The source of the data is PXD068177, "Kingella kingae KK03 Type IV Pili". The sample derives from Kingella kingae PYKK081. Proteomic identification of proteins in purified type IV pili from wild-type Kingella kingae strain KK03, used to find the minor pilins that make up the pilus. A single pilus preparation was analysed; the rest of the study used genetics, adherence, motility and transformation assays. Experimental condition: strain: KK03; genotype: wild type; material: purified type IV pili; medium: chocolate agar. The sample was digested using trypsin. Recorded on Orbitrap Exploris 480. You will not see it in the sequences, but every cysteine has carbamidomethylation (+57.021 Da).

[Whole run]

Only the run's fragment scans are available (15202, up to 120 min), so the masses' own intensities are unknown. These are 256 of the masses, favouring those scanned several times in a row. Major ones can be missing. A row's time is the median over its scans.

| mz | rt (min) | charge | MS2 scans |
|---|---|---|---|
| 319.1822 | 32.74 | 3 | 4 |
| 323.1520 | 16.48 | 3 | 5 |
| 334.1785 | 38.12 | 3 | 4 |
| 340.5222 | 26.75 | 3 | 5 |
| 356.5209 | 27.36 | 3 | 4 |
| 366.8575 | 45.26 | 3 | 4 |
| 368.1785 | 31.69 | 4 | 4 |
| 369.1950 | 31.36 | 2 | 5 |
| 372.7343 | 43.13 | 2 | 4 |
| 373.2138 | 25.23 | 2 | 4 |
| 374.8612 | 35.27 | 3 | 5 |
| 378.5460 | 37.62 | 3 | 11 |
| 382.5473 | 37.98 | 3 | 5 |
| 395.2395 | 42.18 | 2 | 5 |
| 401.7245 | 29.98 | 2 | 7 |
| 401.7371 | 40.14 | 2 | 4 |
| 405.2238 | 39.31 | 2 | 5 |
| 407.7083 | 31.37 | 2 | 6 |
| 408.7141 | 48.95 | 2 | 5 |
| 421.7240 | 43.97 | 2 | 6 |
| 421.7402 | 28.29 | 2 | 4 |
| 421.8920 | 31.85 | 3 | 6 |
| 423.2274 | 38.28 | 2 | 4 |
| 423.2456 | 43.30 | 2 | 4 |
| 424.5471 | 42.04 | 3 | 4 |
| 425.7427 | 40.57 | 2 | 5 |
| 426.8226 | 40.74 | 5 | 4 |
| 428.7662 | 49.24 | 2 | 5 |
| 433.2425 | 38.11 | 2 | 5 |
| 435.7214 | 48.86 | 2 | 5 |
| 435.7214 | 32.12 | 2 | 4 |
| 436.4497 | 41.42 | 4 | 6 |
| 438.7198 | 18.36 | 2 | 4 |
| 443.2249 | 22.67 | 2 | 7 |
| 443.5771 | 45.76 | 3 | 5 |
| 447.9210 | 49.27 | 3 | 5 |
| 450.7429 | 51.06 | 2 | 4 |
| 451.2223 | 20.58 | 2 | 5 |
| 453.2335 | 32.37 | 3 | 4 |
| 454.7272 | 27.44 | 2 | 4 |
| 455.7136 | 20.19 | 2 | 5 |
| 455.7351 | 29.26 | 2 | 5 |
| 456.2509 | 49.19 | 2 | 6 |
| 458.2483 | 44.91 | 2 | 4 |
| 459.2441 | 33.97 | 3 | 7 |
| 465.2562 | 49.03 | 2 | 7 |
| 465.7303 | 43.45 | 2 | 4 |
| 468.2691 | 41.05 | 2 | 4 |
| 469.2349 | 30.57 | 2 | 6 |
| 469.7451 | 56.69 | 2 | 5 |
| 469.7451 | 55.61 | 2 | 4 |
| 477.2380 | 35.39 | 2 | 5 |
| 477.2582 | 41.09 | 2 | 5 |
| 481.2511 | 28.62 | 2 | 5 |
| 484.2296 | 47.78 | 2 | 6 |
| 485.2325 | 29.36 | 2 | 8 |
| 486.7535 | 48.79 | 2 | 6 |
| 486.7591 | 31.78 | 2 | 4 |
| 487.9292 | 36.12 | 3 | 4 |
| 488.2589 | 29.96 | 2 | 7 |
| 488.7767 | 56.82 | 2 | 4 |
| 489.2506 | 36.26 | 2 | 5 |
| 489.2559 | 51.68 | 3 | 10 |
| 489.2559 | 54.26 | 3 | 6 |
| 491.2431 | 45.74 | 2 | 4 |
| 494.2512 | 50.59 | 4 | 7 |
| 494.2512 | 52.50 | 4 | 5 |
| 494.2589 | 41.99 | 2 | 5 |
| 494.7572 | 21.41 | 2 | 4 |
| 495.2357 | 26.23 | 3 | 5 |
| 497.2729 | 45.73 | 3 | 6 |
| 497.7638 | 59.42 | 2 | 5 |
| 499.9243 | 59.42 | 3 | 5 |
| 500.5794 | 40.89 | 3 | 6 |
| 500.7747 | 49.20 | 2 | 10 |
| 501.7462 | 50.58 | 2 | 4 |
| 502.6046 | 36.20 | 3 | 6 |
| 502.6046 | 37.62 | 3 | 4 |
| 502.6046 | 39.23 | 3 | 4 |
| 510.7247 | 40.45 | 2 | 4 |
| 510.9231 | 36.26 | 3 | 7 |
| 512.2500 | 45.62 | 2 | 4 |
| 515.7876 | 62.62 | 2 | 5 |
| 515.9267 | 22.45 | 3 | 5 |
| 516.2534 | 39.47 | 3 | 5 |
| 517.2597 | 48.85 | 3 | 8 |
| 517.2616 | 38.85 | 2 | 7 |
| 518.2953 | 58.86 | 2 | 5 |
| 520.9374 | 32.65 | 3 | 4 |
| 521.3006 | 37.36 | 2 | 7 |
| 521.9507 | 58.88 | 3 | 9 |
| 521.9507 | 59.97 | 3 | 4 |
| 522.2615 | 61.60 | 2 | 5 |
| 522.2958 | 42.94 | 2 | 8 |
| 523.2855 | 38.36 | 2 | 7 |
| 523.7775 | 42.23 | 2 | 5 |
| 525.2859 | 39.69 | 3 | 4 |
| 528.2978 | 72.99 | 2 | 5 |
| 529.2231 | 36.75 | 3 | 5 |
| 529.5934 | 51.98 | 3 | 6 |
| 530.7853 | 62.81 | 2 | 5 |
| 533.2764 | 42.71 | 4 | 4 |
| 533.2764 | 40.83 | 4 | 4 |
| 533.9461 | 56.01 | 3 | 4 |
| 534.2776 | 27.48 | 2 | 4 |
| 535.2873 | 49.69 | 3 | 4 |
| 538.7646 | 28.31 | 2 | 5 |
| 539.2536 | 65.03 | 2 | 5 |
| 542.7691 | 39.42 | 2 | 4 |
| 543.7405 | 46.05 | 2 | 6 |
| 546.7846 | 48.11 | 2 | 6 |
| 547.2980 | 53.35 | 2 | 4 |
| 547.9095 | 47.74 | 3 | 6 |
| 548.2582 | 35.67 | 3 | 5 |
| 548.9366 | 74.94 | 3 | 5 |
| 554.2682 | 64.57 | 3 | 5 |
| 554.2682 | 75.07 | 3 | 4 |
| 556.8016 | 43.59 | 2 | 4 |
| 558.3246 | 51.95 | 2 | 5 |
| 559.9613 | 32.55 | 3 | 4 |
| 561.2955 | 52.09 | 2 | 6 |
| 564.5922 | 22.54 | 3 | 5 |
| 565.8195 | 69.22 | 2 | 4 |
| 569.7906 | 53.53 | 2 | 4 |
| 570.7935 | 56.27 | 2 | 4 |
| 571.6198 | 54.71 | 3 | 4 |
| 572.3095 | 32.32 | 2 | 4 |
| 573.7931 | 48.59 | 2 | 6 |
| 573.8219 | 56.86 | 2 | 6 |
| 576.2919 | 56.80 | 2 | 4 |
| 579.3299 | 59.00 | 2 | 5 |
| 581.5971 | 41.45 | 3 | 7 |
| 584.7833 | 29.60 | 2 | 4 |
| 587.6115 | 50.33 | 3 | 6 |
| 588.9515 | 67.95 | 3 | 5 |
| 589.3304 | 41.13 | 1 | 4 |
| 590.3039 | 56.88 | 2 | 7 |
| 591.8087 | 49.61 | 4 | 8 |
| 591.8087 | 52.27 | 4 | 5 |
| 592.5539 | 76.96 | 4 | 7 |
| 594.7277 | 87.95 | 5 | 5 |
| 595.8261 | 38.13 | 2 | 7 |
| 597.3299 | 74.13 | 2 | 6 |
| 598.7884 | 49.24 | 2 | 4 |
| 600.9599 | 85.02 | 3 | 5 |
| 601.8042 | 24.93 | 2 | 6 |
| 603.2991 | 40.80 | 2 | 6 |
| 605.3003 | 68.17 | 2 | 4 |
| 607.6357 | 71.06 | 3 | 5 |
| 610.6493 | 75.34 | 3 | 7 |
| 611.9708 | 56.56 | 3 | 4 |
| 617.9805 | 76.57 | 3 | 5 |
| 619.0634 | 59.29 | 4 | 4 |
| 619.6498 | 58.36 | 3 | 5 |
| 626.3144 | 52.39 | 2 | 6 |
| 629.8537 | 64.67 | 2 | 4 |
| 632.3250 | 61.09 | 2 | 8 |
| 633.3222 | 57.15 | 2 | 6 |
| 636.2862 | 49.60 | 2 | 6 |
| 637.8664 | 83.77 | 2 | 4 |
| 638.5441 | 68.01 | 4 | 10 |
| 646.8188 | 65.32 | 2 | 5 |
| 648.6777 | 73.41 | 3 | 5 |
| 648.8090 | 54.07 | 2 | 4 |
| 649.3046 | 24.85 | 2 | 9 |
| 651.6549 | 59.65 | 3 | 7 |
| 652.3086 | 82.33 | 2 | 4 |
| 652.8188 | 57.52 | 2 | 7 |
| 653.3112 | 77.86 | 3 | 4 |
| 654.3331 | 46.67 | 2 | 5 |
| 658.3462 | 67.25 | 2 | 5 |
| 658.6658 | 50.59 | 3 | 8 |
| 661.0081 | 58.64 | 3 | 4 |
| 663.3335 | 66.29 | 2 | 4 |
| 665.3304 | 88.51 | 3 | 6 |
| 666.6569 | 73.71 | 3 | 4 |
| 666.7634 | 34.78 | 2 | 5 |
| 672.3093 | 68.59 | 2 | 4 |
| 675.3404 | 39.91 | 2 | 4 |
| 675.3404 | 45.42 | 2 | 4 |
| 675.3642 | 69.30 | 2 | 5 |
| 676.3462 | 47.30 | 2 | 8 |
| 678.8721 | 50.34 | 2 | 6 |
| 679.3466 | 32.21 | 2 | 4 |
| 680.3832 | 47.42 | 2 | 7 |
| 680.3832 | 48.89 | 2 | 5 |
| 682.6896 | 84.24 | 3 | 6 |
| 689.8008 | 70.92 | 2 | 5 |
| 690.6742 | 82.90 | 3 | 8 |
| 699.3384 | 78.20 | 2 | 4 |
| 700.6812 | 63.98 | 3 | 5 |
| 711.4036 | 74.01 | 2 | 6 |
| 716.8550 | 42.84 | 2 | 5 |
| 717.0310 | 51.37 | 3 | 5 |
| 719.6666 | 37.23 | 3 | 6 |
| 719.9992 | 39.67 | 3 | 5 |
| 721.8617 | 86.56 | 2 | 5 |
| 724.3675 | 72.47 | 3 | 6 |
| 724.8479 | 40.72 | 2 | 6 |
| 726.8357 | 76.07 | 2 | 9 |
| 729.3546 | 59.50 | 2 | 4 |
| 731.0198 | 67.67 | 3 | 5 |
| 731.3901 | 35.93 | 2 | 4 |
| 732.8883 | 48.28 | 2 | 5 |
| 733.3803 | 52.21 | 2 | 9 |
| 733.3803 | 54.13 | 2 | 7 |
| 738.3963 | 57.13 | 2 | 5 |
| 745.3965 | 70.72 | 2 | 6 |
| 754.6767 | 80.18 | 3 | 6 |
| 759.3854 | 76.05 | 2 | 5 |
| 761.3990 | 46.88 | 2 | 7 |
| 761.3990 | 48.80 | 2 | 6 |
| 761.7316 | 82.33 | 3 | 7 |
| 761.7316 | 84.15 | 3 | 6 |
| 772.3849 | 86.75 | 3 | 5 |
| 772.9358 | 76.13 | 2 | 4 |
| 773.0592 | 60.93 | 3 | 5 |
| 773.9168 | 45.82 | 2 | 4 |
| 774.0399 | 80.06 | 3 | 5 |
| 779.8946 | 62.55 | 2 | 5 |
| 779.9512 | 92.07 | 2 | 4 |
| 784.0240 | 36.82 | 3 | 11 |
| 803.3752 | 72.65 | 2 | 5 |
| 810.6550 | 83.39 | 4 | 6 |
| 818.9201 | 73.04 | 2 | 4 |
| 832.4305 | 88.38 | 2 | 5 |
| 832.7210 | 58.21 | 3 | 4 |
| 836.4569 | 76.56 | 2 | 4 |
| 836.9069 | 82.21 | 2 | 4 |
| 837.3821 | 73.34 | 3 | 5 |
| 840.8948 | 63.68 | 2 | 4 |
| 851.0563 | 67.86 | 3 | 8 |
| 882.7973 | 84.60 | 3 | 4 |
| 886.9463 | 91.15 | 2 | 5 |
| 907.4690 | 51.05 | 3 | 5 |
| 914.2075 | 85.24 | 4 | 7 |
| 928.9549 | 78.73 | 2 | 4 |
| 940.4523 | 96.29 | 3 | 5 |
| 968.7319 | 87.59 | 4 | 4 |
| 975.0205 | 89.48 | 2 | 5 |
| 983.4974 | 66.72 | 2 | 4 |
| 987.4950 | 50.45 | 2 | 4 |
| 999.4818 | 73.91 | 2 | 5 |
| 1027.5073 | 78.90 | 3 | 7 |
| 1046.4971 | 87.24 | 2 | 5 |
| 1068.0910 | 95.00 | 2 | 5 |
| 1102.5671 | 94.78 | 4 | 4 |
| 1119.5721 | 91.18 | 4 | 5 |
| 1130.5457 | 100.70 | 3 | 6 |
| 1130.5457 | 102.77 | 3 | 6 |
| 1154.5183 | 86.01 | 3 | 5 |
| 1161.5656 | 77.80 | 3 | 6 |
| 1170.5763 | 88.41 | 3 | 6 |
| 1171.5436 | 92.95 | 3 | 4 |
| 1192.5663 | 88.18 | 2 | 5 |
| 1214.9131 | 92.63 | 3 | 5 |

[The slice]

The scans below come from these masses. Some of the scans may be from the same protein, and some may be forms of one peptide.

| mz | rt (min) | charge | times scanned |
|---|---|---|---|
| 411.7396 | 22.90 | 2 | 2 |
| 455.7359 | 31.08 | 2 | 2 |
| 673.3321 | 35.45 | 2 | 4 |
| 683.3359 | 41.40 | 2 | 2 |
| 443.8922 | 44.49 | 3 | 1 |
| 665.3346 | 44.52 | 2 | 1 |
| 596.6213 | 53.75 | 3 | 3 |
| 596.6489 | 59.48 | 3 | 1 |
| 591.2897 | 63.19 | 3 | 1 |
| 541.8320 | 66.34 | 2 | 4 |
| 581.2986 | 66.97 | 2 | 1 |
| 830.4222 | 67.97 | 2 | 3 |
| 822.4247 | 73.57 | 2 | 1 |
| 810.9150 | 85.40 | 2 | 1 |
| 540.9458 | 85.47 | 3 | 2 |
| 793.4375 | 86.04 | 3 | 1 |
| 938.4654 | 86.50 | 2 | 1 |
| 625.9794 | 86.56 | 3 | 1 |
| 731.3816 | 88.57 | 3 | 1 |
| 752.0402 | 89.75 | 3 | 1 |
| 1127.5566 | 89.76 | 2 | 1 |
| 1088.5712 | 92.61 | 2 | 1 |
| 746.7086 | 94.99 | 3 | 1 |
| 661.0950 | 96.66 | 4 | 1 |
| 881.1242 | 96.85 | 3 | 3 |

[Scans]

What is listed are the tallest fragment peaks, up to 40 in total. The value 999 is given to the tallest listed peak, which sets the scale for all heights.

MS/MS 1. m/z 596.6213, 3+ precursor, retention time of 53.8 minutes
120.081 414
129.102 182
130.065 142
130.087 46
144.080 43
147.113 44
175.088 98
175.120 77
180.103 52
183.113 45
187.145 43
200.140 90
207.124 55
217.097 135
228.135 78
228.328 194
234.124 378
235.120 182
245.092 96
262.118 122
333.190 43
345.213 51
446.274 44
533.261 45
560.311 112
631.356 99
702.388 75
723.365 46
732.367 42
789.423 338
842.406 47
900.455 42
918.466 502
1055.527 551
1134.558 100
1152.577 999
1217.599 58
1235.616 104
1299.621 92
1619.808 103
Peak identities: 175.120 -> y1 +R, 333.190 -> y3 +SA, 446.274 -> y4 +L, 560.311 -> y5 +N, 631.356 -> y6 +A, 702.388 -> y7 +A, 789.423 -> y8 +S, 918.466 -> y9 +E, 1055.527 -> y10 +H, 1152.577 -> y11 +P, 1299.621 -> y12 +M[+15.9949], 262.118 -> b2 +NF, 900.455 -> y9-H2O, 1134.558 -> y11-H2O, 1235.616 -> y12-CH4SO, 245.092 -> b2-NH3, 234.124 -> a2, 200.140 -> internal NI-CO, 207.124 -> internal PH-CO, 228.135 -> internal NI, 235.120 -> internal PH, 120.081 -> Imm-F
Assignment: NFNIM[+15.9949]PHESAANLSAR
Certainty: 99%
Protein: LysM domain/BON superfamily protein (NCTC10529_01113, A0AAX2J3G1)

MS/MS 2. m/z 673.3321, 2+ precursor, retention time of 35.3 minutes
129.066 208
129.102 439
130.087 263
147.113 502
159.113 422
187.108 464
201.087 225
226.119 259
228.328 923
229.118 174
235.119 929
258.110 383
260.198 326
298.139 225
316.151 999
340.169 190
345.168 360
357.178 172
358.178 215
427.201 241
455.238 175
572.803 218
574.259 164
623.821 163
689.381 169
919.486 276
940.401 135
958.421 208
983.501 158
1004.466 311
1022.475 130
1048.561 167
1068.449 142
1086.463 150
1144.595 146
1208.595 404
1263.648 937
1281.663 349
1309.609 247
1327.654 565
Peak identities: 147.113 -> y1 +K, 260.198 -> y2 +I, 689.381 -> y6, 983.501 -> y8 +FM[+15.9949], 1208.595 -> y10 +PQ, 235.119 -> b2 +HP, 958.421 -> b8, 1086.463 -> b9 +Q, 129.102 -> y1-H2O, 130.087 -> y1-NH3, 919.486 -> y8-CH4SO, 1144.595 -> y10-CH4SO, 345.168 -> b3-H2O, 940.401 -> b8-H2O, 1022.475 -> b9-CH4SO, 1068.449 -> b9-H2O
Assignment: HPQFM[+15.9949]TAEQIK
Certainty: 99%
Protein: LysM domain/BON superfamily protein (NCTC10529_01113, A0AAX2J3G1)

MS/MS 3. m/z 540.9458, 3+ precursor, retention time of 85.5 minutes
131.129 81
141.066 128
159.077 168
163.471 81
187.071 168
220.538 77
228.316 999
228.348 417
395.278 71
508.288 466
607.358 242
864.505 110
Peak identities: 508.288 -> y4, 607.358 -> y5 +V, 864.505 -> y8 +GTV, 187.071 -> b2 +GE, 159.077 -> a2
Assignment: GEADGLDVGTVVGLYR
Certainty: 90%
Protein: LysM domain/BON superfamily protein (NCTC10529_01113, A0AAX2J3G1)

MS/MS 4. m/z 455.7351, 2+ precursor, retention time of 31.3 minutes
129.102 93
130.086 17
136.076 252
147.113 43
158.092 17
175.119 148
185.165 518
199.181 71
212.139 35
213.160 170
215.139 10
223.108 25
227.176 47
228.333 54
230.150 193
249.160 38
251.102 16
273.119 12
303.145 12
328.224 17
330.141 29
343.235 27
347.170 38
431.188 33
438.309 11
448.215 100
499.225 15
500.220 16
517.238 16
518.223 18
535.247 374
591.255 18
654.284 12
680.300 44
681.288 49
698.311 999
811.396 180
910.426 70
Peak identities: 175.119 -> y1 +R, 347.170 -> y3 +GD, 448.215 -> y4 +T, 535.247 -> y5 +S, 698.311 -> y6 +Y, 811.396 -> y7 +L, 213.160 -> b2 +VL, 158.092 -> y1-NH3, 273.119 -> y2-NH3, 330.141 -> y3-NH3, 431.188 -> y4-NH3, 517.238 -> y5-H2O, 518.223 -> y5-NH3, 680.300 -> y6-H2O, 681.288 -> y6-NH3, 185.165 -> a2, 223.108 -> internal YS-CO, 251.102 -> internal YS, 136.076 -> Imm-Y
Assignment: VLYSTGDR
Certainty: 99%
Protein: LysM domain/BON superfamily protein (NCTC10529_01113, A0AAX2J3G1)

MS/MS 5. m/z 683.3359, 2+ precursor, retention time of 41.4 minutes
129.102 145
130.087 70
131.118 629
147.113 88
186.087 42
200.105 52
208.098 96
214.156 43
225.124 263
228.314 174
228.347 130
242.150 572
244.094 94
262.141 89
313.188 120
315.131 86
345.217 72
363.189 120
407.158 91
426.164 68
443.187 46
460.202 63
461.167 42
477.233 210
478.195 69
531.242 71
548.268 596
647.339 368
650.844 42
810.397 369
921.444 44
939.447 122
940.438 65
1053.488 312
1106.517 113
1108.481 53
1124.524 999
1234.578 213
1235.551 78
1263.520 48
Peak identities: 147.113 -> y1 +K, 262.141 -> y2 +D, 363.189 -> y3 +T, 477.233 -> y4 +N, 548.268 -> y5 +A, 647.339 -> y6 +V, 810.397 -> y7 +Y, 939.447 -> y8 +E, 1053.488 -> y9 +N, 1124.524 -> y10 +A, 242.150 -> b2 +LQ, 313.188 -> b3 +A, 129.102 -> y1-H2O, 130.087 -> y1-NH3, 460.202 -> y4-NH3, 531.242 -> y5-NH3, 1106.517 -> y10-H2O, 1234.578 -> y11-H2O, 1235.551 -> y11-NH3, 225.124 -> b2-NH3, 214.156 -> a2, 186.087 -> internal AN, 200.105 -> internal QA, 244.094 -> internal NE, 315.131 -> internal ANE, 407.158 -> internal NEY, 443.187 -> internal QANE, 478.195 -> internal ANEY
Assignment: LQANEYVANTDK
Certainty: 99%
Protein: LysM domain/BON superfamily protein (NCTC10529_01113, A0AAX2J3G1)

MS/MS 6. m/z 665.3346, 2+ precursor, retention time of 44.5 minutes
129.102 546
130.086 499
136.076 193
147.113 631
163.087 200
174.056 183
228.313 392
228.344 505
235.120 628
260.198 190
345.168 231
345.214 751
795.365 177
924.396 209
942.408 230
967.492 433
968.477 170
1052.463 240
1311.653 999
Compared with scan 2, the neutral mass is about 15.99 Da lighter. Recurring here: that scan's b2, y1 and y2. Shifted by that mass: that scan's b8 to 942.408, y8 to 967.492.
Peak identities: 147.113 -> y1 +K, 260.198 -> y2 +I, 967.492 -> y8, 235.120 -> b2 +HP, 942.408 -> b8, 129.102 -> y1-H2O, 130.086 -> y1-NH3, 345.168 -> b3-H2O, 795.365 -> b7-H2O, 924.396 -> b8-H2O, 1052.463 -> b9-H2O
Assignment: HPQFMTAEQIK
Certainty: 99%
Protein: LysM domain/BON superfamily protein (NCTC10529_01113, A0AAX2J3G1)

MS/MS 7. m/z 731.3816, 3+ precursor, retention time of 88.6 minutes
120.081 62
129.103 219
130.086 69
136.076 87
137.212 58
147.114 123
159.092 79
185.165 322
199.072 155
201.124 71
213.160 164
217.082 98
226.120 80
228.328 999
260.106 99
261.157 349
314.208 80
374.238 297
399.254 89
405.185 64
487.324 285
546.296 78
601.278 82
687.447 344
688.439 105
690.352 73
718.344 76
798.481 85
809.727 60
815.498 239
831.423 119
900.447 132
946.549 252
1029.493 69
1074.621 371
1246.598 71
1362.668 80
Peak identities: 147.114 -> y1 +K, 261.157 -> y2 +N, 374.238 -> y3 +L, 487.324 -> y4 +I, 687.447 -> y6 +SI, 815.498 -> y7 +Q, 946.549 -> y8 +M, 213.160 -> b2 +IV, 399.254 -> b4 +SV, 546.296 -> b5 +M[+15.9949], 718.344 -> b7 +DG, 831.423 -> b8 +I, 1246.598 -> b13, 129.103 -> y1-H2O, 130.086 -> y1-NH3, 798.481 -> y7-NH3, 900.447 -> b9-H2O, 1029.493 -> b10-H2O, 185.165 -> a2, 690.352 -> a7, 199.072 -> internal SE-H2O, 201.124 -> internal IS, 217.082 -> internal SE, 260.106 -> internal MQ, 314.208 -> internal SII
Assignment: IVSVM[+15.9949]DGISEAGAMQSIILNK
Certainty: 99%
Protein: LysM domain/BON superfamily protein (NCTC10529_01113, A0AAX2J3G1)

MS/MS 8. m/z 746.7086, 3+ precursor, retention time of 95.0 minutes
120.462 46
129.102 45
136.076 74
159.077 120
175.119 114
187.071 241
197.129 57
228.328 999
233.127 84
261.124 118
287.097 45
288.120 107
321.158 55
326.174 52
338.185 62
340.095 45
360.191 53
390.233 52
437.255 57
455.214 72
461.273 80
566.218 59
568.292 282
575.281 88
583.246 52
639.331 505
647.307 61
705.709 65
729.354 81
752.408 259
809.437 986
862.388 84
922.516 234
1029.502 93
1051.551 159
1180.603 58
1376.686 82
Peak identities: 175.119 -> y1 +R, 338.185 -> y2 +Y, 437.255 -> y3 +V, 568.292 -> y4 +M, 639.331 -> y5 +A, 752.408 -> y6 +L, 809.437 -> y7 +G, 922.516 -> y8 +I, 1051.551 -> y9 +E, 1180.603 -> y10 +E, 187.071 -> b2 +DA, 288.120 -> b3 +T, 647.307 -> b6 +PYV, 862.388 -> b8 +NT, 321.158 -> y2-NH3, 159.077 -> a2, 197.129 -> internal PV, 233.127 -> internal PY-CO, 261.124 -> internal PY, 326.174 -> internal PVE, 360.191 -> internal PYV, 455.214 -> internal PVEE, 575.281 -> internal PYVNT, 136.076 -> Imm-Y
Assignment: DATPYVNTPVEEIGLAMVYR
Certainty: 99%
Protein: LysM domain/BON superfamily protein (NCTC10529_01113, A0AAX2J3G1)

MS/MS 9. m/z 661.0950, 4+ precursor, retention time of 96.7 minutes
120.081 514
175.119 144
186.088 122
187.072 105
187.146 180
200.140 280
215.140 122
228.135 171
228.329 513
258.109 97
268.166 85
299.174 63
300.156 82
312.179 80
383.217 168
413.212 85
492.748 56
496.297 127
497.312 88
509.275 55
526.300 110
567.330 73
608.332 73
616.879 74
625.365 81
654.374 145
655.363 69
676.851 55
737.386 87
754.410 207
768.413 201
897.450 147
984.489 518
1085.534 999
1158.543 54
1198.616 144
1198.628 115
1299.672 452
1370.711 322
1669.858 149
Peak identities: 175.119 -> y1 +R, 312.179 -> y2 +H, 383.217 -> y3 +A, 496.297 -> y4 +L, 567.330 -> y5 +A, 654.374 -> y6 +S, 768.413 -> y7 +N, 897.450 -> y8 +E, 984.489 -> y9 +S, 492.748 -> y9^2+, 1085.534 -> y10 +T, 1198.616 -> y11 +L, 1299.672 -> y12 +T, 1370.711 -> y13 +A, 1669.858 -> y16 +GEL, 228.135 -> b2 +NL, 413.212 -> b4 +GQ, 526.300 -> b5 +L, 625.365 -> b6 +V, 754.410 -> b7 +E, 676.851 -> y13-H2O^2+, 509.275 -> b5-NH3, 737.386 -> b7-NH3, 200.140 -> a2, 186.088 -> internal GQ, 187.072 -> internal GE, 187.146 -> internal TL-CO, 215.140 -> internal TL, 258.109 -> internal AGE, 299.174 -> internal LGQ, 300.156 -> internal GEL, 120.081 -> Imm-F
Assignment: NLGQLVEFAGELATLTSENSALAHR
Certainty: 99%
Protein: LysM domain/BON superfamily protein (NCTC10529_01113, A0AAX2J3G1)

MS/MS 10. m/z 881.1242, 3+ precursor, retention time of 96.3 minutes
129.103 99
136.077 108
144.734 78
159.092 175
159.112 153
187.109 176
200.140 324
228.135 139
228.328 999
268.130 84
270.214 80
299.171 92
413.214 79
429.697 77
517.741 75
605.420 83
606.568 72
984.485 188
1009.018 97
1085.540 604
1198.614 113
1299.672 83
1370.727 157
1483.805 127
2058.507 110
The same neutral mass as scan 9, in a different charge state and at about the same time. The peaks in common include scan 9's b2, b4, y9, y10, y11, y12 and y13.
Peak identities: 984.485 -> y9, 1085.540 -> y10 +T, 1198.614 -> y11 +L, 1299.672 -> y12 +T, 1370.727 -> y13 +A, 1483.805 -> y14 +L, 1009.018 -> y19^2+, 228.135 -> b2 +NL, 413.214 -> b4 +GQ, 268.130 -> b3-NH3, 200.140 -> a2, 299.171 -> internal LGQ
Assignment: NLGQLVEFAGELATLTSENSALAHR
Certainty: 90%
Protein: LysM domain/BON superfamily protein (NCTC10529_01113, A0AAX2J3G1)

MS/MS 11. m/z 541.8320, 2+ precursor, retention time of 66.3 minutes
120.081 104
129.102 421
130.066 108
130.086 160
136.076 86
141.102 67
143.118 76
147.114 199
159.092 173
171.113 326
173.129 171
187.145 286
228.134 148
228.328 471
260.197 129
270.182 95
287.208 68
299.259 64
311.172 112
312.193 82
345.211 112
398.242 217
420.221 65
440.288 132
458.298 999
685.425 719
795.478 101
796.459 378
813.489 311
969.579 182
Peak identities: 147.114 -> y1 +K, 260.197 -> y2 +I, 458.298 -> y4 +PT, 685.425 -> y7 +GGI, 813.489 -> y8 +Q, 969.579 -> y10 +GV, 171.113 -> b2 +LG, 270.182 -> b3 +V, 398.242 -> b4 +Q, 129.102 -> y1-H2O, 130.086 -> y1-NH3, 440.288 -> y4-H2O, 795.478 -> y8-H2O, 796.459 -> y8-NH3, 143.118 -> a2, 228.134 -> internal VQ, 312.193 -> internal IPT
Assignment: LGVQGGIPTIK
Certainty: 99%
Protein: LysM domain/BON superfamily protein (NCTC10529_01113, A0AAX2J3G1)

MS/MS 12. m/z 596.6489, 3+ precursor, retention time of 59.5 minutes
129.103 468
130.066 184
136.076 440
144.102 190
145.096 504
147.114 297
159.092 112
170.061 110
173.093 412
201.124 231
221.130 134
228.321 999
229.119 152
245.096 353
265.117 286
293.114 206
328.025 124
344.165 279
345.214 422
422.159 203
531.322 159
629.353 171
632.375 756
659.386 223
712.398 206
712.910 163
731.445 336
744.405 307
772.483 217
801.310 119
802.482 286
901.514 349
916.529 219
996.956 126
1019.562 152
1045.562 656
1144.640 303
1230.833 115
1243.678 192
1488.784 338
Peak identities: 147.114 -> y1 +K, 632.375 -> y5, 731.445 -> y6 +V, 802.482 -> y7 +A, 916.529 -> y8 +N, 1045.562 -> y9 +E, 1144.640 -> y10 +V, 744.405 -> y13^2+ +PM[+15.9949]V, 173.093 -> b2 +TA, 129.103 -> y1-H2O, 712.398 -> y13-CH4SO^2+, 145.096 -> a2, 344.165 -> internal PM[+15.9949]V
Assignment: TAQPM[+15.9949]VVENAVSEIRK
Certainty: 99%
Protein: LysM domain/BON superfamily protein (NCTC10529_01113, A0AAX2J3G1)

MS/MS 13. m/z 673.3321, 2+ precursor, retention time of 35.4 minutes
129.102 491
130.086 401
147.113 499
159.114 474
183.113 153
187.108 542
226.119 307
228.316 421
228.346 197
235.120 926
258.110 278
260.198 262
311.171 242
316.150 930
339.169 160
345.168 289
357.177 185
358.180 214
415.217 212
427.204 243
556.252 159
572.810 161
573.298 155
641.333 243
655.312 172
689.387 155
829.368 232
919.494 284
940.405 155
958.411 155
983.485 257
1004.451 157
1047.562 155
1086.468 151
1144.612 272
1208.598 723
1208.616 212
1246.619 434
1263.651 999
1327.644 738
The same precursor as scan 2 and at about the same time. Recurring here: scan 2's b2, b8, b9, y1, y2, y6, y8 and y10.
Peak identities: 147.113 -> y1 +K, 260.198 -> y2 +I, 689.387 -> y6, 983.485 -> y8 +FM[+15.9949], 1208.598 -> y10 +PQ, 235.120 -> b2 +HP, 829.368 -> b7, 958.411 -> b8 +E, 1086.468 -> b9 +Q, 129.102 -> y1-H2O, 130.086 -> y1-NH3, 919.494 -> y8-CH4SO, 345.168 -> b3-H2O, 940.405 -> b8-H2O, 641.333 -> parent-CH4SO^2+
Assignment: HPQFM[+15.9949]TAEQIK
Certainty: 99%
Protein: LysM domain/BON superfamily protein (NCTC10529_01113, A0AAX2J3G1)

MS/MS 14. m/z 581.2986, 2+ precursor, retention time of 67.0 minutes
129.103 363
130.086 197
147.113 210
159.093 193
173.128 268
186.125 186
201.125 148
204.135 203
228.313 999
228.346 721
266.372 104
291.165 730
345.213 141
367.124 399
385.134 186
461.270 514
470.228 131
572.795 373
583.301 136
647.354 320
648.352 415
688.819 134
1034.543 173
Peak identities: 147.113 -> y1 +K, 204.135 -> y2 +G, 291.165 -> y3 +S, 461.270 -> y5 +GI, 647.354 -> y6 +W, 129.103 -> y1-H2O, 130.086 -> y1-NH3, 186.125 -> y2-H2O, 385.134 -> b4-NH3, 173.128 -> internal IS-CO, 201.125 -> internal IS, 159.093 -> Imm-W
Assignment: QGDTLWGISGK
Certainty: 99%
Protein: LysM domain/BON superfamily protein (NCTC10529_01113, A0AAX2J3G1)

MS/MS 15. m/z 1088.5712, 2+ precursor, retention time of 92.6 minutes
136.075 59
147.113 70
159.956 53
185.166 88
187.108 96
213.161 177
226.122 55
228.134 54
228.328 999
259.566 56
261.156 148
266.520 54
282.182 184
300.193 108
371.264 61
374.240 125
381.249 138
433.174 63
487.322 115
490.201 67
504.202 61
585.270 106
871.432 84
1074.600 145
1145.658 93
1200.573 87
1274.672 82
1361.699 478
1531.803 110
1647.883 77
Against scan 7, this peptide measures about 16.00 Da lighter. Shared peaks include scan 7's b2, y1, y2, y3 and y4.
Peak identities: 147.113 -> y1 +K, 261.156 -> y2 +N, 374.240 -> y3 +L, 487.322 -> y4 +I, 1074.600 -> y10, 1274.672 -> y12 +EA, 1361.699 -> y13 +S, 1531.803 -> y15 +GI, 213.161 -> b2 +IV, 300.193 -> b3 +S, 282.182 -> b3-H2O, 381.249 -> b4-H2O, 185.166 -> a2, 187.108 -> internal VS, 228.134 -> internal LN, 433.174 -> internal SVMD
Assignment: IVSVMDGISEAGAMQSIILNK
Certainty: 99%
Protein: LysM domain/BON superfamily protein (NCTC10529_01113, A0AAX2J3G1)

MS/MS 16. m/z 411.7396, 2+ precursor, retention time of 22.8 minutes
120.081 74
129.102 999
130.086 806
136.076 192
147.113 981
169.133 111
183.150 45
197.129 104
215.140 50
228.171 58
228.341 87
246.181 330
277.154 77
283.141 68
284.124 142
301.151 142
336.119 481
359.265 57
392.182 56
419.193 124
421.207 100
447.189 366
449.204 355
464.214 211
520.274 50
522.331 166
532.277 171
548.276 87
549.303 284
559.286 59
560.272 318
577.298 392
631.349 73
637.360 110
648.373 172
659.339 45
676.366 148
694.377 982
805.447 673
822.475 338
Peak identities: 147.113 -> y1 +K, 246.181 -> y2 +V, 359.265 -> y3 +L, 522.331 -> y4 +Y, 637.360 -> y5 +D, 694.377 -> y6 +G, 301.151 -> b3 +KGD, 464.214 -> b4 +Y, 577.298 -> b5 +L, 676.366 -> b6 +V, 129.102 -> y1-H2O, 130.086 -> y1-NH3, 228.171 -> y2-H2O, 283.141 -> b3-H2O, 284.124 -> b3-NH3, 447.189 -> b4-NH3, 559.286 -> b5-H2O, 560.272 -> b5-NH3, 659.339 -> b6-NH3, 549.303 -> a5, 648.373 -> a6, 822.475 -> parent, 277.154 -> internal YL, 336.119 -> internal GDY, 392.182 -> internal DYL, 449.204 -> internal GDYL, 136.076 -> Imm-Y
Assignment: KGDYLVK
Certainty: 99%
Protein: LysM domain/BON superfamily protein (NCTC10529_01113, A0AAX2J3G1)

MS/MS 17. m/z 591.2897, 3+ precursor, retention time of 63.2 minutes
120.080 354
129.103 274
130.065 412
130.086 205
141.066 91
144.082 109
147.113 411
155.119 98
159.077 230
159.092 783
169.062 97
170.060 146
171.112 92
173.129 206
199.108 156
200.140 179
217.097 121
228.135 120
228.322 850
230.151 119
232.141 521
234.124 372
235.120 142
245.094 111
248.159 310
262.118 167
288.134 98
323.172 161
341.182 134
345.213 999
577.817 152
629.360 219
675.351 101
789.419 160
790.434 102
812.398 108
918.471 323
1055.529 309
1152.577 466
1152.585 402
Relative to scan 1, this peptide measures about 15.99 Da lighter. Recurring here: scan 1's b2, y8, y9, y10 and y11.
Peak identities: 789.419 -> y8, 918.471 -> y9 +E, 1055.529 -> y10 +H, 1152.577 -> y11 +P, 262.118 -> b2 +NF, 245.094 -> b2-NH3, 234.124 -> a2, 120.080 -> Imm-F
Assignment: NFNIMPHESAANLSAR
Certainty: 90%
Protein: LysM domain/BON superfamily protein (NCTC10529_01113, A0AAX2J3G1)

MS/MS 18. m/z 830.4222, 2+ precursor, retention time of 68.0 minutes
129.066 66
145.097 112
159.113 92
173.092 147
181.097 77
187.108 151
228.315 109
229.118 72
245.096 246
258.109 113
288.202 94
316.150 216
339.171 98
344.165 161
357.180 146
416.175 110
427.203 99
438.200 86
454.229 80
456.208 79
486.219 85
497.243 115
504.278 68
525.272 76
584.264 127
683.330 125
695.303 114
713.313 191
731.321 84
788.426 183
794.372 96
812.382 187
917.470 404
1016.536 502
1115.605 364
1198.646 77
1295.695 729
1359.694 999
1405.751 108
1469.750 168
Compared with scan 12, this peptide measures about 128.10 Da lighter. Recurring here: that scan's b2. Moved by the same mass: scan 12's y5 to 504.278 (y4 here), y8 to 788.426 (y7 here), y9 to 917.470 (y8 here), y10 to 1016.536 (y9 here).
Peak identities: 288.202 -> y2 +IR, 504.278 -> y4 +SE, 788.426 -> y7 +NAV, 917.470 -> y8 +E, 1016.536 -> y9 +V, 1115.605 -> y10 +V, 1359.694 -> y12 +PM[+15.9949], 173.092 -> b2 +TA, 1198.646 -> y11-CH4SO, 1295.695 -> y12-CH4SO, 1469.750 -> y13-H2O, 145.097 -> a2, 159.113 -> internal VS-CO, 187.108 -> internal VS, 229.118 -> internal VE, 245.096 -> internal PM[+15.9949], 316.150 -> internal VSE, 344.165 -> internal PM[+15.9949]V
Assignment: TAQPM[+15.9949]VVENAVSEIR
Certainty: 99%
Protein: LysM domain/BON superfamily protein (NCTC10529_01113, A0AAX2J3G1)

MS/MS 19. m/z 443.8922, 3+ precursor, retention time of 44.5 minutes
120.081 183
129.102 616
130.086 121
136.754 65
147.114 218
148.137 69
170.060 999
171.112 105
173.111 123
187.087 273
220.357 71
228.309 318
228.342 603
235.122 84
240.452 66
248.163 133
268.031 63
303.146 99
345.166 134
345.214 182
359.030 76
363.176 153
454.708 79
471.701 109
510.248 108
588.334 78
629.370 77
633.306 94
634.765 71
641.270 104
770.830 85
Peak identities: 147.114 -> y1 +K, 588.334 -> y5, 235.122 -> b2 +HP, 363.176 -> b3 +Q, 510.248 -> b4 +F, 129.102 -> y1-H2O, 130.086 -> y1-NH3, 345.166 -> b3-H2O, 120.081 -> Imm-F
Assignment: HPQFMTAEQIK
Certainty: 99%
Protein: LysM domain/BON superfamily protein (NCTC10529_01113, A0AAX2J3G1)

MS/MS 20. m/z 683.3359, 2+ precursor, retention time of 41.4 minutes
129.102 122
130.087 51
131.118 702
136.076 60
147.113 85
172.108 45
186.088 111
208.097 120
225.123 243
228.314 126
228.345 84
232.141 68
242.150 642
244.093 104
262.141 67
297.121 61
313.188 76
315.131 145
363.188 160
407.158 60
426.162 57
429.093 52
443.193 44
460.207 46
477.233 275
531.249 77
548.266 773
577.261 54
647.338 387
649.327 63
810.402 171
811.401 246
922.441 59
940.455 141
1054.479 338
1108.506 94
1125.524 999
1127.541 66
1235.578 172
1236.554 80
Same precursor as scan 5 and at about the same time. Recurring here: that scan's b3, y1, y2, y3, y4, y5, y6 and y7.
Peak identities: 147.113 -> y1 +K, 262.141 -> y2 +D, 363.188 -> y3 +T, 477.233 -> y4 +N, 548.266 -> y5 +A, 647.338 -> y6 +V, 810.402 -> y7 +Y, 242.150 -> b2 +LQ, 313.188 -> b3 +A, 129.102 -> y1-H2O, 130.087 -> y1-NH3, 460.207 -> y4-NH3, 225.123 -> b2-NH3, 186.088 -> internal AN, 244.093 -> internal NE, 297.121 -> internal ANE-H2O, 315.131 -> internal ANE, 407.158 -> internal NEY, 443.193 -> internal QANE, 136.076 -> Imm-Y
Assignment: LQANEYVANTDK
Certainty: 99%
Protein: LysM domain/BON superfamily protein (NCTC10529_01113, A0AAX2J3G1)

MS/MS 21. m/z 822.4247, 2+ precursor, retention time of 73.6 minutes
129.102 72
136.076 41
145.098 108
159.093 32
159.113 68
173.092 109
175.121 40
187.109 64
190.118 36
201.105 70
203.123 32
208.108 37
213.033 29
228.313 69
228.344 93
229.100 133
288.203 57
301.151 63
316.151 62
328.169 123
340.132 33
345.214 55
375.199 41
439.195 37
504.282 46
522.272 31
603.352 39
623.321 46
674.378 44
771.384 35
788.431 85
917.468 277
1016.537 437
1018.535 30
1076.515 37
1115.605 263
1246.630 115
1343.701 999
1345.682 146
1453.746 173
Against scan 18, the neutral mass is about 15.99 Da lighter. The peaks in common include scan 18's b2, y2, y4, y7, y8, y9 and y10. Moved by the same mass: scan 18's y12 to 1343.701.
Peak identities: 175.121 -> y1 +R, 288.203 -> y2 +I, 504.282 -> y4 +SE, 603.352 -> y5 +V, 674.378 -> y6 +A, 788.431 -> y7 +N, 917.468 -> y8 +E, 1016.537 -> y9 +V, 1115.605 -> y10 +V, 1343.701 -> y12 +PM, 173.092 -> b2 +TA, 301.151 -> b3 +Q, 1453.746 -> y13-H2O, 145.098 -> a2, 159.113 -> internal VS-CO, 187.109 -> internal VS, 201.105 -> internal PM-CO, 229.100 -> internal PM, 316.151 -> internal VSE, 328.169 -> internal PMV
Assignment: TAQPMVVENAVSEIR
Certainty: 99%
Protein: LysM domain/BON superfamily protein (NCTC10529_01113, A0AAX2J3G1)

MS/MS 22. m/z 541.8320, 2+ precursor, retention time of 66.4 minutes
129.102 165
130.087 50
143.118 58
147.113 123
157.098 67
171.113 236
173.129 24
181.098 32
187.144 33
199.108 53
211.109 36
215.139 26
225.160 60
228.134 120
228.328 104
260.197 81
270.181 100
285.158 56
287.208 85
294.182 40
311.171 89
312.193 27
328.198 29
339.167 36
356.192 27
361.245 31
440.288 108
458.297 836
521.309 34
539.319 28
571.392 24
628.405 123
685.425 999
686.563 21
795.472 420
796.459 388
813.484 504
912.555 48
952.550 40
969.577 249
Same precursor as scan 11 and at about the same time. Shared peaks include that scan's b2, b3, y1, y2, y4, y7, y8 and y10.
Peak identities: 147.113 -> y1 +K, 260.197 -> y2 +I, 361.245 -> y3 +T, 458.297 -> y4 +P, 628.405 -> y6 +GI, 685.425 -> y7 +G, 813.484 -> y8 +Q, 912.555 -> y9 +V, 969.577 -> y10 +G, 171.113 -> b2 +LG, 270.181 -> b3 +V, 129.102 -> y1-H2O, 130.087 -> y1-NH3, 440.288 -> y4-H2O, 795.472 -> y8-H2O, 796.459 -> y8-NH3, 952.550 -> y10-NH3, 143.118 -> a2, 157.098 -> internal GV, 181.098 -> internal PT-H2O, 187.144 -> internal TI-CO, 199.108 -> internal PT, 215.139 -> internal TI, 228.134 -> internal VQ, 285.158 -> internal GVQ, 294.182 -> internal IPT-H2O, 312.193 -> internal IPT, 356.192 -> internal QGGI
Assignment: LGVQGGIPTIK
Certainty: 99%
Protein: LysM domain/BON superfamily protein (NCTC10529_01113, A0AAX2J3G1)

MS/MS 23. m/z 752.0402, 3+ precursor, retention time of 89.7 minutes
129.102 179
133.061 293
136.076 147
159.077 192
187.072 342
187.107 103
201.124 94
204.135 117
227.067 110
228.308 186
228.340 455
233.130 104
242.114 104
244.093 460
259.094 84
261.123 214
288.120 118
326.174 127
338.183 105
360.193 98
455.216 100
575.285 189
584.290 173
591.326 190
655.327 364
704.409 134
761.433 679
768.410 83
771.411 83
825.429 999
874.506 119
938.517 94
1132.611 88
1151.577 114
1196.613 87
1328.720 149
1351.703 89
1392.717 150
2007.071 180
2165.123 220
Against scan 8, this peptide measures about 15.99 Da heavier. Shared peaks include that scan's b2, b3 and y2. Moved by the same mass: that scan's y4 to 584.290, y5 to 655.327, y6 to 768.410, y7 to 825.429, y8 to 938.517.
Peak identities: 338.183 -> y2 +YR, 584.290 -> y4 +M[+15.9949]V, 655.327 -> y5 +A, 768.410 -> y6 +L, 825.429 -> y7 +G, 938.517 -> y8 +I, 1196.613 -> y10 +EE, 1392.717 -> y12 +PV, 187.072 -> b2 +DA, 288.120 -> b3 +T, 591.326 -> y5-CH4SO, 704.409 -> y6-CH4SO, 761.433 -> y7-CH4SO, 1328.720 -> y12-CH4SO, 159.077 -> a2, 326.174 -> internal PVE, 360.193 -> internal PYV, 455.216 -> internal PVEE, 575.285 -> internal PYVNT, 136.076 -> Imm-Y
Assignment: DATPYVNTPVEEIGLAM[+15.9949]VYR
Certainty: 99%
Protein: LysM domain/BON superfamily protein (NCTC10529_01113, A0AAX2J3G1)

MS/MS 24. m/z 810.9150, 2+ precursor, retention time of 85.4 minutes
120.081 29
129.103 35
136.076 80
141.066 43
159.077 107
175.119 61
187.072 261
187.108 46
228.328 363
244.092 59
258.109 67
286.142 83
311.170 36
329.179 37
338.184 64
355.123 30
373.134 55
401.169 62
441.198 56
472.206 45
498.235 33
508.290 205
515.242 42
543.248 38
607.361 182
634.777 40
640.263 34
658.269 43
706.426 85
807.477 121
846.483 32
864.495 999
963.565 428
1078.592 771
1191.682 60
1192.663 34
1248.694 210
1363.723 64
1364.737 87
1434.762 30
Same neutral mass as scan 3, at another charge and at about the same time. Shared peaks include that scan's b2, y4, y5 and y8.
Peak identities: 175.119 -> y1 +R, 338.184 -> y2 +Y, 508.290 -> y4 +GL, 607.361 -> y5 +V, 706.426 -> y6 +V, 807.477 -> y7 +T, 864.495 -> y8 +G, 963.565 -> y9 +V, 1078.592 -> y10 +D, 1191.682 -> y11 +L, 1248.694 -> y12 +G, 1363.723 -> y13 +D, 1434.762 -> y14 +A, 187.072 -> b2 +GE, 258.109 -> b3 +A, 373.134 -> b4 +D, 543.248 -> b6 +GL, 658.269 -> b7 +D, 846.483 -> y8-H2O, 355.123 -> b4-H2O, 640.263 -> b7-H2O, 159.077 -> a2, 244.092 -> internal ADG, 286.142 -> internal DGL, 401.169 -> internal DGLD, 136.076 -> Imm-Y, 1364.737 -> y13 M+1
Assignment: GEADGLDVGTVVGLYR
Certainty: 99%
Protein: LysM domain/BON superfamily protein (NCTC10529_01113, A0AAX2J3G1)

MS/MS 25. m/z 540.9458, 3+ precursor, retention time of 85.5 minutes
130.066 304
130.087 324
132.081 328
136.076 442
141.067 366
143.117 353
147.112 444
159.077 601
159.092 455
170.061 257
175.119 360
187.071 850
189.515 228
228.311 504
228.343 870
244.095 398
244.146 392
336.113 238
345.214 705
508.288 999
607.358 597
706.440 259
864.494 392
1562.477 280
Same precursor as scan 3 and at about the same time. Recurring here: that scan's b2, y4, y5 and y8.
Peak identities: 175.119 -> y1 +R, 508.288 -> y4 +GLY, 607.358 -> y5 +V, 864.494 -> y8 +GTV, 187.071 -> b2 +GE, 159.077 -> a2, 244.095 -> internal ADG, 136.076 -> Imm-Y
Assignment: GEADGLDVGTVVGLYR
Certainty: 90%
Protein: LysM domain/BON superfamily protein (NCTC10529_01113, A0AAX2J3G1)

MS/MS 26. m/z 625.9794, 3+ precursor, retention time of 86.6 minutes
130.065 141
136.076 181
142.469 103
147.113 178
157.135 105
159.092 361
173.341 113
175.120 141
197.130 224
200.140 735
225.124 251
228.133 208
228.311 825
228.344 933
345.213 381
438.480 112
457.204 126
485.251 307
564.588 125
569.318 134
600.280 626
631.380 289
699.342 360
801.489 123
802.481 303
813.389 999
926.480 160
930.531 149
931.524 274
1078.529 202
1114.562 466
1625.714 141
Peak identities: 175.120 -> y1 +R, 485.251 -> y3 +FY, 600.280 -> y4 +D, 699.342 -> y5 +V, 813.389 -> y6 +N, 926.480 -> y7 +L, 1114.562 -> y9 +ST, 228.133 -> b2 +NL, 200.140 -> a2, 136.076 -> Imm-Y
Assignment: NLGSGYGISTLNVDFYR
Certainty: 99%
Protein: LysM domain/BON superfamily protein (NCTC10529_01113, A0AAX2J3G1)

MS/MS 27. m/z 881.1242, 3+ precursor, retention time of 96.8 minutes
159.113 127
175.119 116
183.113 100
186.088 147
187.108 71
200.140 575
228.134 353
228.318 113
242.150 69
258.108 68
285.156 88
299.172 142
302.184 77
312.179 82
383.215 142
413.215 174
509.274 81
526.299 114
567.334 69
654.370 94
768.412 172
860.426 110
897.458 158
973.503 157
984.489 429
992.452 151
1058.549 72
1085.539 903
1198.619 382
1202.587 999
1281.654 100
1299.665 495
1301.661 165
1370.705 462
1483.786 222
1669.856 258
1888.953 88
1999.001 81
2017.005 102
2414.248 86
Same precursor as scan 10. Shared peaks include scan 10's b2, b4, y9, y10, y11, y12, y13 and y14.
Peak identities: 175.119 -> y1 +R, 312.179 -> y2 +H, 383.215 -> y3 +A, 567.334 -> y5 +AL, 654.370 -> y6 +S, 768.412 -> y7 +N, 897.458 -> y8 +E, 984.489 -> y9 +S, 1085.539 -> y10 +T, 1198.619 -> y11 +L, 1299.665 -> y12 +T, 1370.705 -> y13 +A, 1483.786 -> y14 +L, 1669.856 -> y16 +GE, 2017.005 -> y19 +EFA, 1058.549 -> y20^2+ +V, 2414.248 -> y23 +GQL, 228.134 -> b2 +NL, 285.156 -> b3 +G, 413.215 -> b4 +Q, 526.299 -> b5 +L, 1281.654 -> y12-H2O, 1999.001 -> y19-H2O, 509.274 -> b5-NH3, 200.140 -> a2, 186.088 -> internal GQ, 242.150 -> internal QL, 258.108 -> internal AGE, 299.172 -> internal LGQ
Assignment: NLGQLVEFAGELATLTSENSALAHR
Certainty: 99%
Protein: LysM domain/BON superfamily protein (NCTC10529_01113, A0AAX2J3G1)

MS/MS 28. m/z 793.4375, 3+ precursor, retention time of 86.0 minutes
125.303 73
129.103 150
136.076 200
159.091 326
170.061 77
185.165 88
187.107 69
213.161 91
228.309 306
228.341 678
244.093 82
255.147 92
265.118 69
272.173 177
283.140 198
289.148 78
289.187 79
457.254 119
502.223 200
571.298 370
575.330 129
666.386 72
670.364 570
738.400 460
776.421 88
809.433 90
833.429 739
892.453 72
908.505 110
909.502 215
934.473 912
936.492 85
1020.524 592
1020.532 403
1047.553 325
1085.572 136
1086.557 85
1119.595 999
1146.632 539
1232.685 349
Peak identities: 272.173 -> y2 +PR, 457.254 -> y4 +GQ, 571.298 -> y5 +N, 670.364 -> y6 +V, 833.429 -> y7 +Y, 934.473 -> y8 +T, 1047.553 -> y9 +L, 1146.632 -> y10 +V, 575.330 -> b5, 738.400 -> b6 +Y, 1020.524 -> b9 +PGQ, 1119.595 -> b10 +V, 1232.685 -> b11 +L, 666.386 -> b12^2+ +V, 255.147 -> y2-NH3, 185.165 -> internal VL-CO, 213.161 -> internal VL, 265.118 -> internal TY, 283.140 -> internal PGQ, 136.076 -> Imm-Y
Assignment: NPHLIYPGQVLVLTYVNGQPR
Certainty: 99%
Protein: LysM domain/BON superfamily protein (NCTC10529_01113, A0AAX2J3G1)

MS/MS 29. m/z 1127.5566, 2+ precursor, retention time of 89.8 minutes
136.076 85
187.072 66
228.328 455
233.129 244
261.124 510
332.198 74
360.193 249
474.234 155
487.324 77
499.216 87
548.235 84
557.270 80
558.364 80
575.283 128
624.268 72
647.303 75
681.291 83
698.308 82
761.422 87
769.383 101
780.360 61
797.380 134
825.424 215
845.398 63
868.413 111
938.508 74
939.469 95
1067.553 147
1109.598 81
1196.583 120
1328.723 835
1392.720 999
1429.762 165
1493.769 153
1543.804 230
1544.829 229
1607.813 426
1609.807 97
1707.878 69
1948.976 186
The same neutral mass as scan 23, at another charge and at about the same time. Shared peaks include scan 23's b2, y7, y8 and y12.
Peak identities: 825.424 -> y7, 938.508 -> y8 +I, 1067.553 -> y9 +E, 1392.720 -> y12 +PVE, 1493.769 -> y13 +T, 1607.813 -> y14 +N, 187.072 -> b2 +DA, 548.235 -> b5 +TPY, 647.303 -> b6 +V, 1328.723 -> y12-CH4SO, 1429.762 -> y13-CH4SO, 1543.804 -> y14-CH4SO, 1948.976 -> y17-H2O, 360.193 -> internal PYV, 474.234 -> internal PYVN, 575.283 -> internal PYVNT, 136.076 -> Imm-Y
Assignment: DATPYVNTPVEEIGLAM[+15.9949]VYR
Certainty: 90%
Protein: LysM domain/BON superfamily protein (NCTC10529_01113, A0AAX2J3G1)

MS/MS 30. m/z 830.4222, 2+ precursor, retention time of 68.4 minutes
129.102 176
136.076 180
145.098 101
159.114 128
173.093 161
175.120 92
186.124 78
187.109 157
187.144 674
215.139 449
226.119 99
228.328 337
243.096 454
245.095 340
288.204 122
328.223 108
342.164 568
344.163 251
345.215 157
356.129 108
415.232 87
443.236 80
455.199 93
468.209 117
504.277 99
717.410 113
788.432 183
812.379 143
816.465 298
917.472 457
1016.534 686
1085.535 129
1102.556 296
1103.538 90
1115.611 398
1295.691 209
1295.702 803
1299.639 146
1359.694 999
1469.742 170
Same precursor as scan 18 and at about the same time. Recurring here: that scan's b2, y2, y4, y7, y8, y9, y10 and y12.
Peak identities: 175.120 -> y1 +R, 288.204 -> y2 +I, 504.277 -> y4 +SE, 788.432 -> y7 +NAV, 917.472 -> y8 +E, 1016.534 -> y9 +V, 1115.611 -> y10 +V, 1359.694 -> y12 +PM[+15.9949], 173.093 -> b2 +TA, 1295.702 -> y12-CH4SO, 1469.742 -> y13-H2O, 145.098 -> a2, 344.163 -> internal PM[+15.9949]V, 443.236 -> internal PM[+15.9949]VV
Assignment: TAQPM[+15.9949]VVENAVSEIR
Certainty: 99%
Protein: LysM domain/BON superfamily protein (NCTC10529_01113, A0AAX2J3G1)

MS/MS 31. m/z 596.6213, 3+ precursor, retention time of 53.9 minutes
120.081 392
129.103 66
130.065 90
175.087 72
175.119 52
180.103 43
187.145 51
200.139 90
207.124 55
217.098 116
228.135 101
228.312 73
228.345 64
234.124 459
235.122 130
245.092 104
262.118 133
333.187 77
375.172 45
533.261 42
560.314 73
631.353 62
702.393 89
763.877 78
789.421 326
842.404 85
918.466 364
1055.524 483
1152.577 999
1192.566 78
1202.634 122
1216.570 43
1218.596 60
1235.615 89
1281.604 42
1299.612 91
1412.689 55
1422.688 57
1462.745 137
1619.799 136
The same precursor as scan 1 and at about the same time. The peaks in common include that scan's y5, y6, y7, y8, y9, y10, y11 and y12.
Peak identities: 175.119 -> y1 +R, 333.187 -> y3 +SA, 560.314 -> y5 +NL, 631.353 -> y6 +A, 702.393 -> y7 +A, 789.421 -> y8 +S, 918.466 -> y9 +E, 1055.524 -> y10 +H, 1152.577 -> y11 +P, 1299.612 -> y12 +M[+15.9949], 1412.689 -> y13 +I, 763.877 -> y14^2+ +N, 262.118 -> b2 +NF, 1235.615 -> y12-CH4SO, 1281.604 -> y12-H2O, 1462.745 -> y14-CH4SO, 245.092 -> b2-NH3, 234.124 -> a2, 200.139 -> internal NI-CO, 228.135 -> internal NI, 375.172 -> internal NIM[+15.9949], 120.081 -> Imm-F
Assignment: NFNIM[+15.9949]PHESAANLSAR
Certainty: 99%
Protein: LysM domain/BON superfamily protein (NCTC10529_01113, A0AAX2J3G1)

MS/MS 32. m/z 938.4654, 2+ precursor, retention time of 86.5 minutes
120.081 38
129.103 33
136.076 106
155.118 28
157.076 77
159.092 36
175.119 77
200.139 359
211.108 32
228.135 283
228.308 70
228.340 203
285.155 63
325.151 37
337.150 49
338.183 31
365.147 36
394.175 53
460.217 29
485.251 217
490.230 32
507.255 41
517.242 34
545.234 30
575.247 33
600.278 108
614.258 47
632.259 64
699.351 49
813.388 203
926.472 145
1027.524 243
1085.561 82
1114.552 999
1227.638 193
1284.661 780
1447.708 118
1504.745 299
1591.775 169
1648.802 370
Same neutral mass as scan 26, in a different charge state and at about the same time. The peaks in common include scan 26's b2, y1, y3, y4, y5, y6, y7 and y9.
Peak identities: 175.119 -> y1 +R, 338.183 -> y2 +Y, 485.251 -> y3 +F, 600.278 -> y4 +D, 699.351 -> y5 +V, 813.388 -> y6 +N, 926.472 -> y7 +L, 1027.524 -> y8 +T, 1114.552 -> y9 +S, 1227.638 -> y10 +I, 1284.661 -> y11 +G, 1504.745 -> y13 +GY, 1591.775 -> y14 +S, 1648.802 -> y15 +G, 228.135 -> b2 +NL, 285.155 -> b3 +G, 211.108 -> b2-NH3, 575.247 -> b6-NH3, 200.139 -> a2, 365.147 -> internal GSGY, 120.081 -> Imm-F, 136.076 -> Imm-Y
Assignment: NLGSGYGISTLNVDFYR
Certainty: 99%
Protein: LysM domain/BON superfamily protein (NCTC10529_01113, A0AAX2J3G1)

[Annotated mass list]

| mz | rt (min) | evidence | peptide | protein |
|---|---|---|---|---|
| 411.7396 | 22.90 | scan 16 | KGDYLVK | LysM domain/BON superfamily protein (A0AAX2J3G1) |
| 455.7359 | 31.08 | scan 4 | VLYSTGDR | LysM domain/BON superfamily protein (A0AAX2J3G1) |
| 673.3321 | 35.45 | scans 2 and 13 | HPQFM[+15.9949]TAEQIK | LysM domain/BON superfamily protein (A0AAX2J3G1) |
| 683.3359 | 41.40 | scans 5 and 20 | LQANEYVANTDK | LysM domain/BON superfamily protein (A0AAX2J3G1) |
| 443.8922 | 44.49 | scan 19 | HPQFMTAEQIK | LysM domain/BON superfamily protein (A0AAX2J3G1) |
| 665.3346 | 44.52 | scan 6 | HPQFMTAEQIK | LysM domain/BON superfamily protein (A0AAX2J3G1) |
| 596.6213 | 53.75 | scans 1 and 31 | NFNIM[+15.9949]PHESAANLSAR | LysM domain/BON superfamily protein (A0AAX2J3G1) |
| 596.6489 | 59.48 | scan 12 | TAQPM[+15.9949]VVENAVSEIRK | LysM domain/BON superfamily protein (A0AAX2J3G1) |
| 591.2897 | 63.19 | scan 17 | NFNIMPHESAANLSAR | LysM domain/BON superfamily protein (A0AAX2J3G1) |
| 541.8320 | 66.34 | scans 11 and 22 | LGVQGGIPTIK | LysM domain/BON superfamily protein (A0AAX2J3G1) |
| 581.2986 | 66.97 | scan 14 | QGDTLWGISGK | LysM domain/BON superfamily protein (A0AAX2J3G1) |
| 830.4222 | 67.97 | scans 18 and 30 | TAQPM[+15.9949]VVENAVSEIR | LysM domain/BON superfamily protein (A0AAX2J3G1) |
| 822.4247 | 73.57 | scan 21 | TAQPMVVENAVSEIR | LysM domain/BON superfamily protein (A0AAX2J3G1) |
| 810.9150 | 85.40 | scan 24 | GEADGLDVGTVVGLYR | LysM domain/BON superfamily protein (A0AAX2J3G1) |
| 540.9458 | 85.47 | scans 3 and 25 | GEADGLDVGTVVGLYR | LysM domain/BON superfamily protein (A0AAX2J3G1) |
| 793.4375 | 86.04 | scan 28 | NPHLIYPGQVLVLTYVNGQPR | LysM domain/BON superfamily protein (A0AAX2J3G1) |
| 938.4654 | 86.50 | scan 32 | NLGSGYGISTLNVDFYR | LysM domain/BON superfamily protein (A0AAX2J3G1) |
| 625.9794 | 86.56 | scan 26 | NLGSGYGISTLNVDFYR | LysM domain/BON superfamily protein (A0AAX2J3G1) |
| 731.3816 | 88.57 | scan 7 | IVSVM[+15.9949]DGISEAGAMQSIILNK | LysM domain/BON superfamily protein (A0AAX2J3G1) |
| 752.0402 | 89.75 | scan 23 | DATPYVNTPVEEIGLAM[+15.9949]VYR | LysM domain/BON superfamily protein (A0AAX2J3G1) |
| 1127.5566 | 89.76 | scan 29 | DATPYVNTPVEEIGLAM[+15.9949]VYR | LysM domain/BON superfamily protein (A0AAX2J3G1) |
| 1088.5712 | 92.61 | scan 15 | IVSVMDGISEAGAMQSIILNK | LysM domain/BON superfamily protein (A0AAX2J3G1) |
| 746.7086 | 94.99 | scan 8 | DATPYVNTPVEEIGLAMVYR | LysM domain/BON superfamily protein (A0AAX2J3G1) |
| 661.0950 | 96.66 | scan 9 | NLGQLVEFAGELATLTSENSALAHR | LysM domain/BON superfamily protein (A0AAX2J3G1) |
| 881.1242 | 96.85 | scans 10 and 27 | NLGQLVEFAGELATLTSENSALAHR | LysM domain/BON superfamily protein (A0AAX2J3G1) |

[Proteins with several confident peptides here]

- Scans 1, 2, 3, 4, 5, 6, 7, 8, 9, 10, 11, 12, 13, 14, 15, 16, 17, 18, 19, 20, 21, 22, 23, 24, 25, 26, 27, 28, 29, 30, 31 and 32: 15 peptides of LysM domain/BON superfamily protein (NCTC10529_01113, A0AAX2J3G1). These scans cover residues 40-50, 71-102, 109-125, 130-140, 153-160, 189-213, 221-232, 239-260, 267-319 and 335-354 of its 396 residues.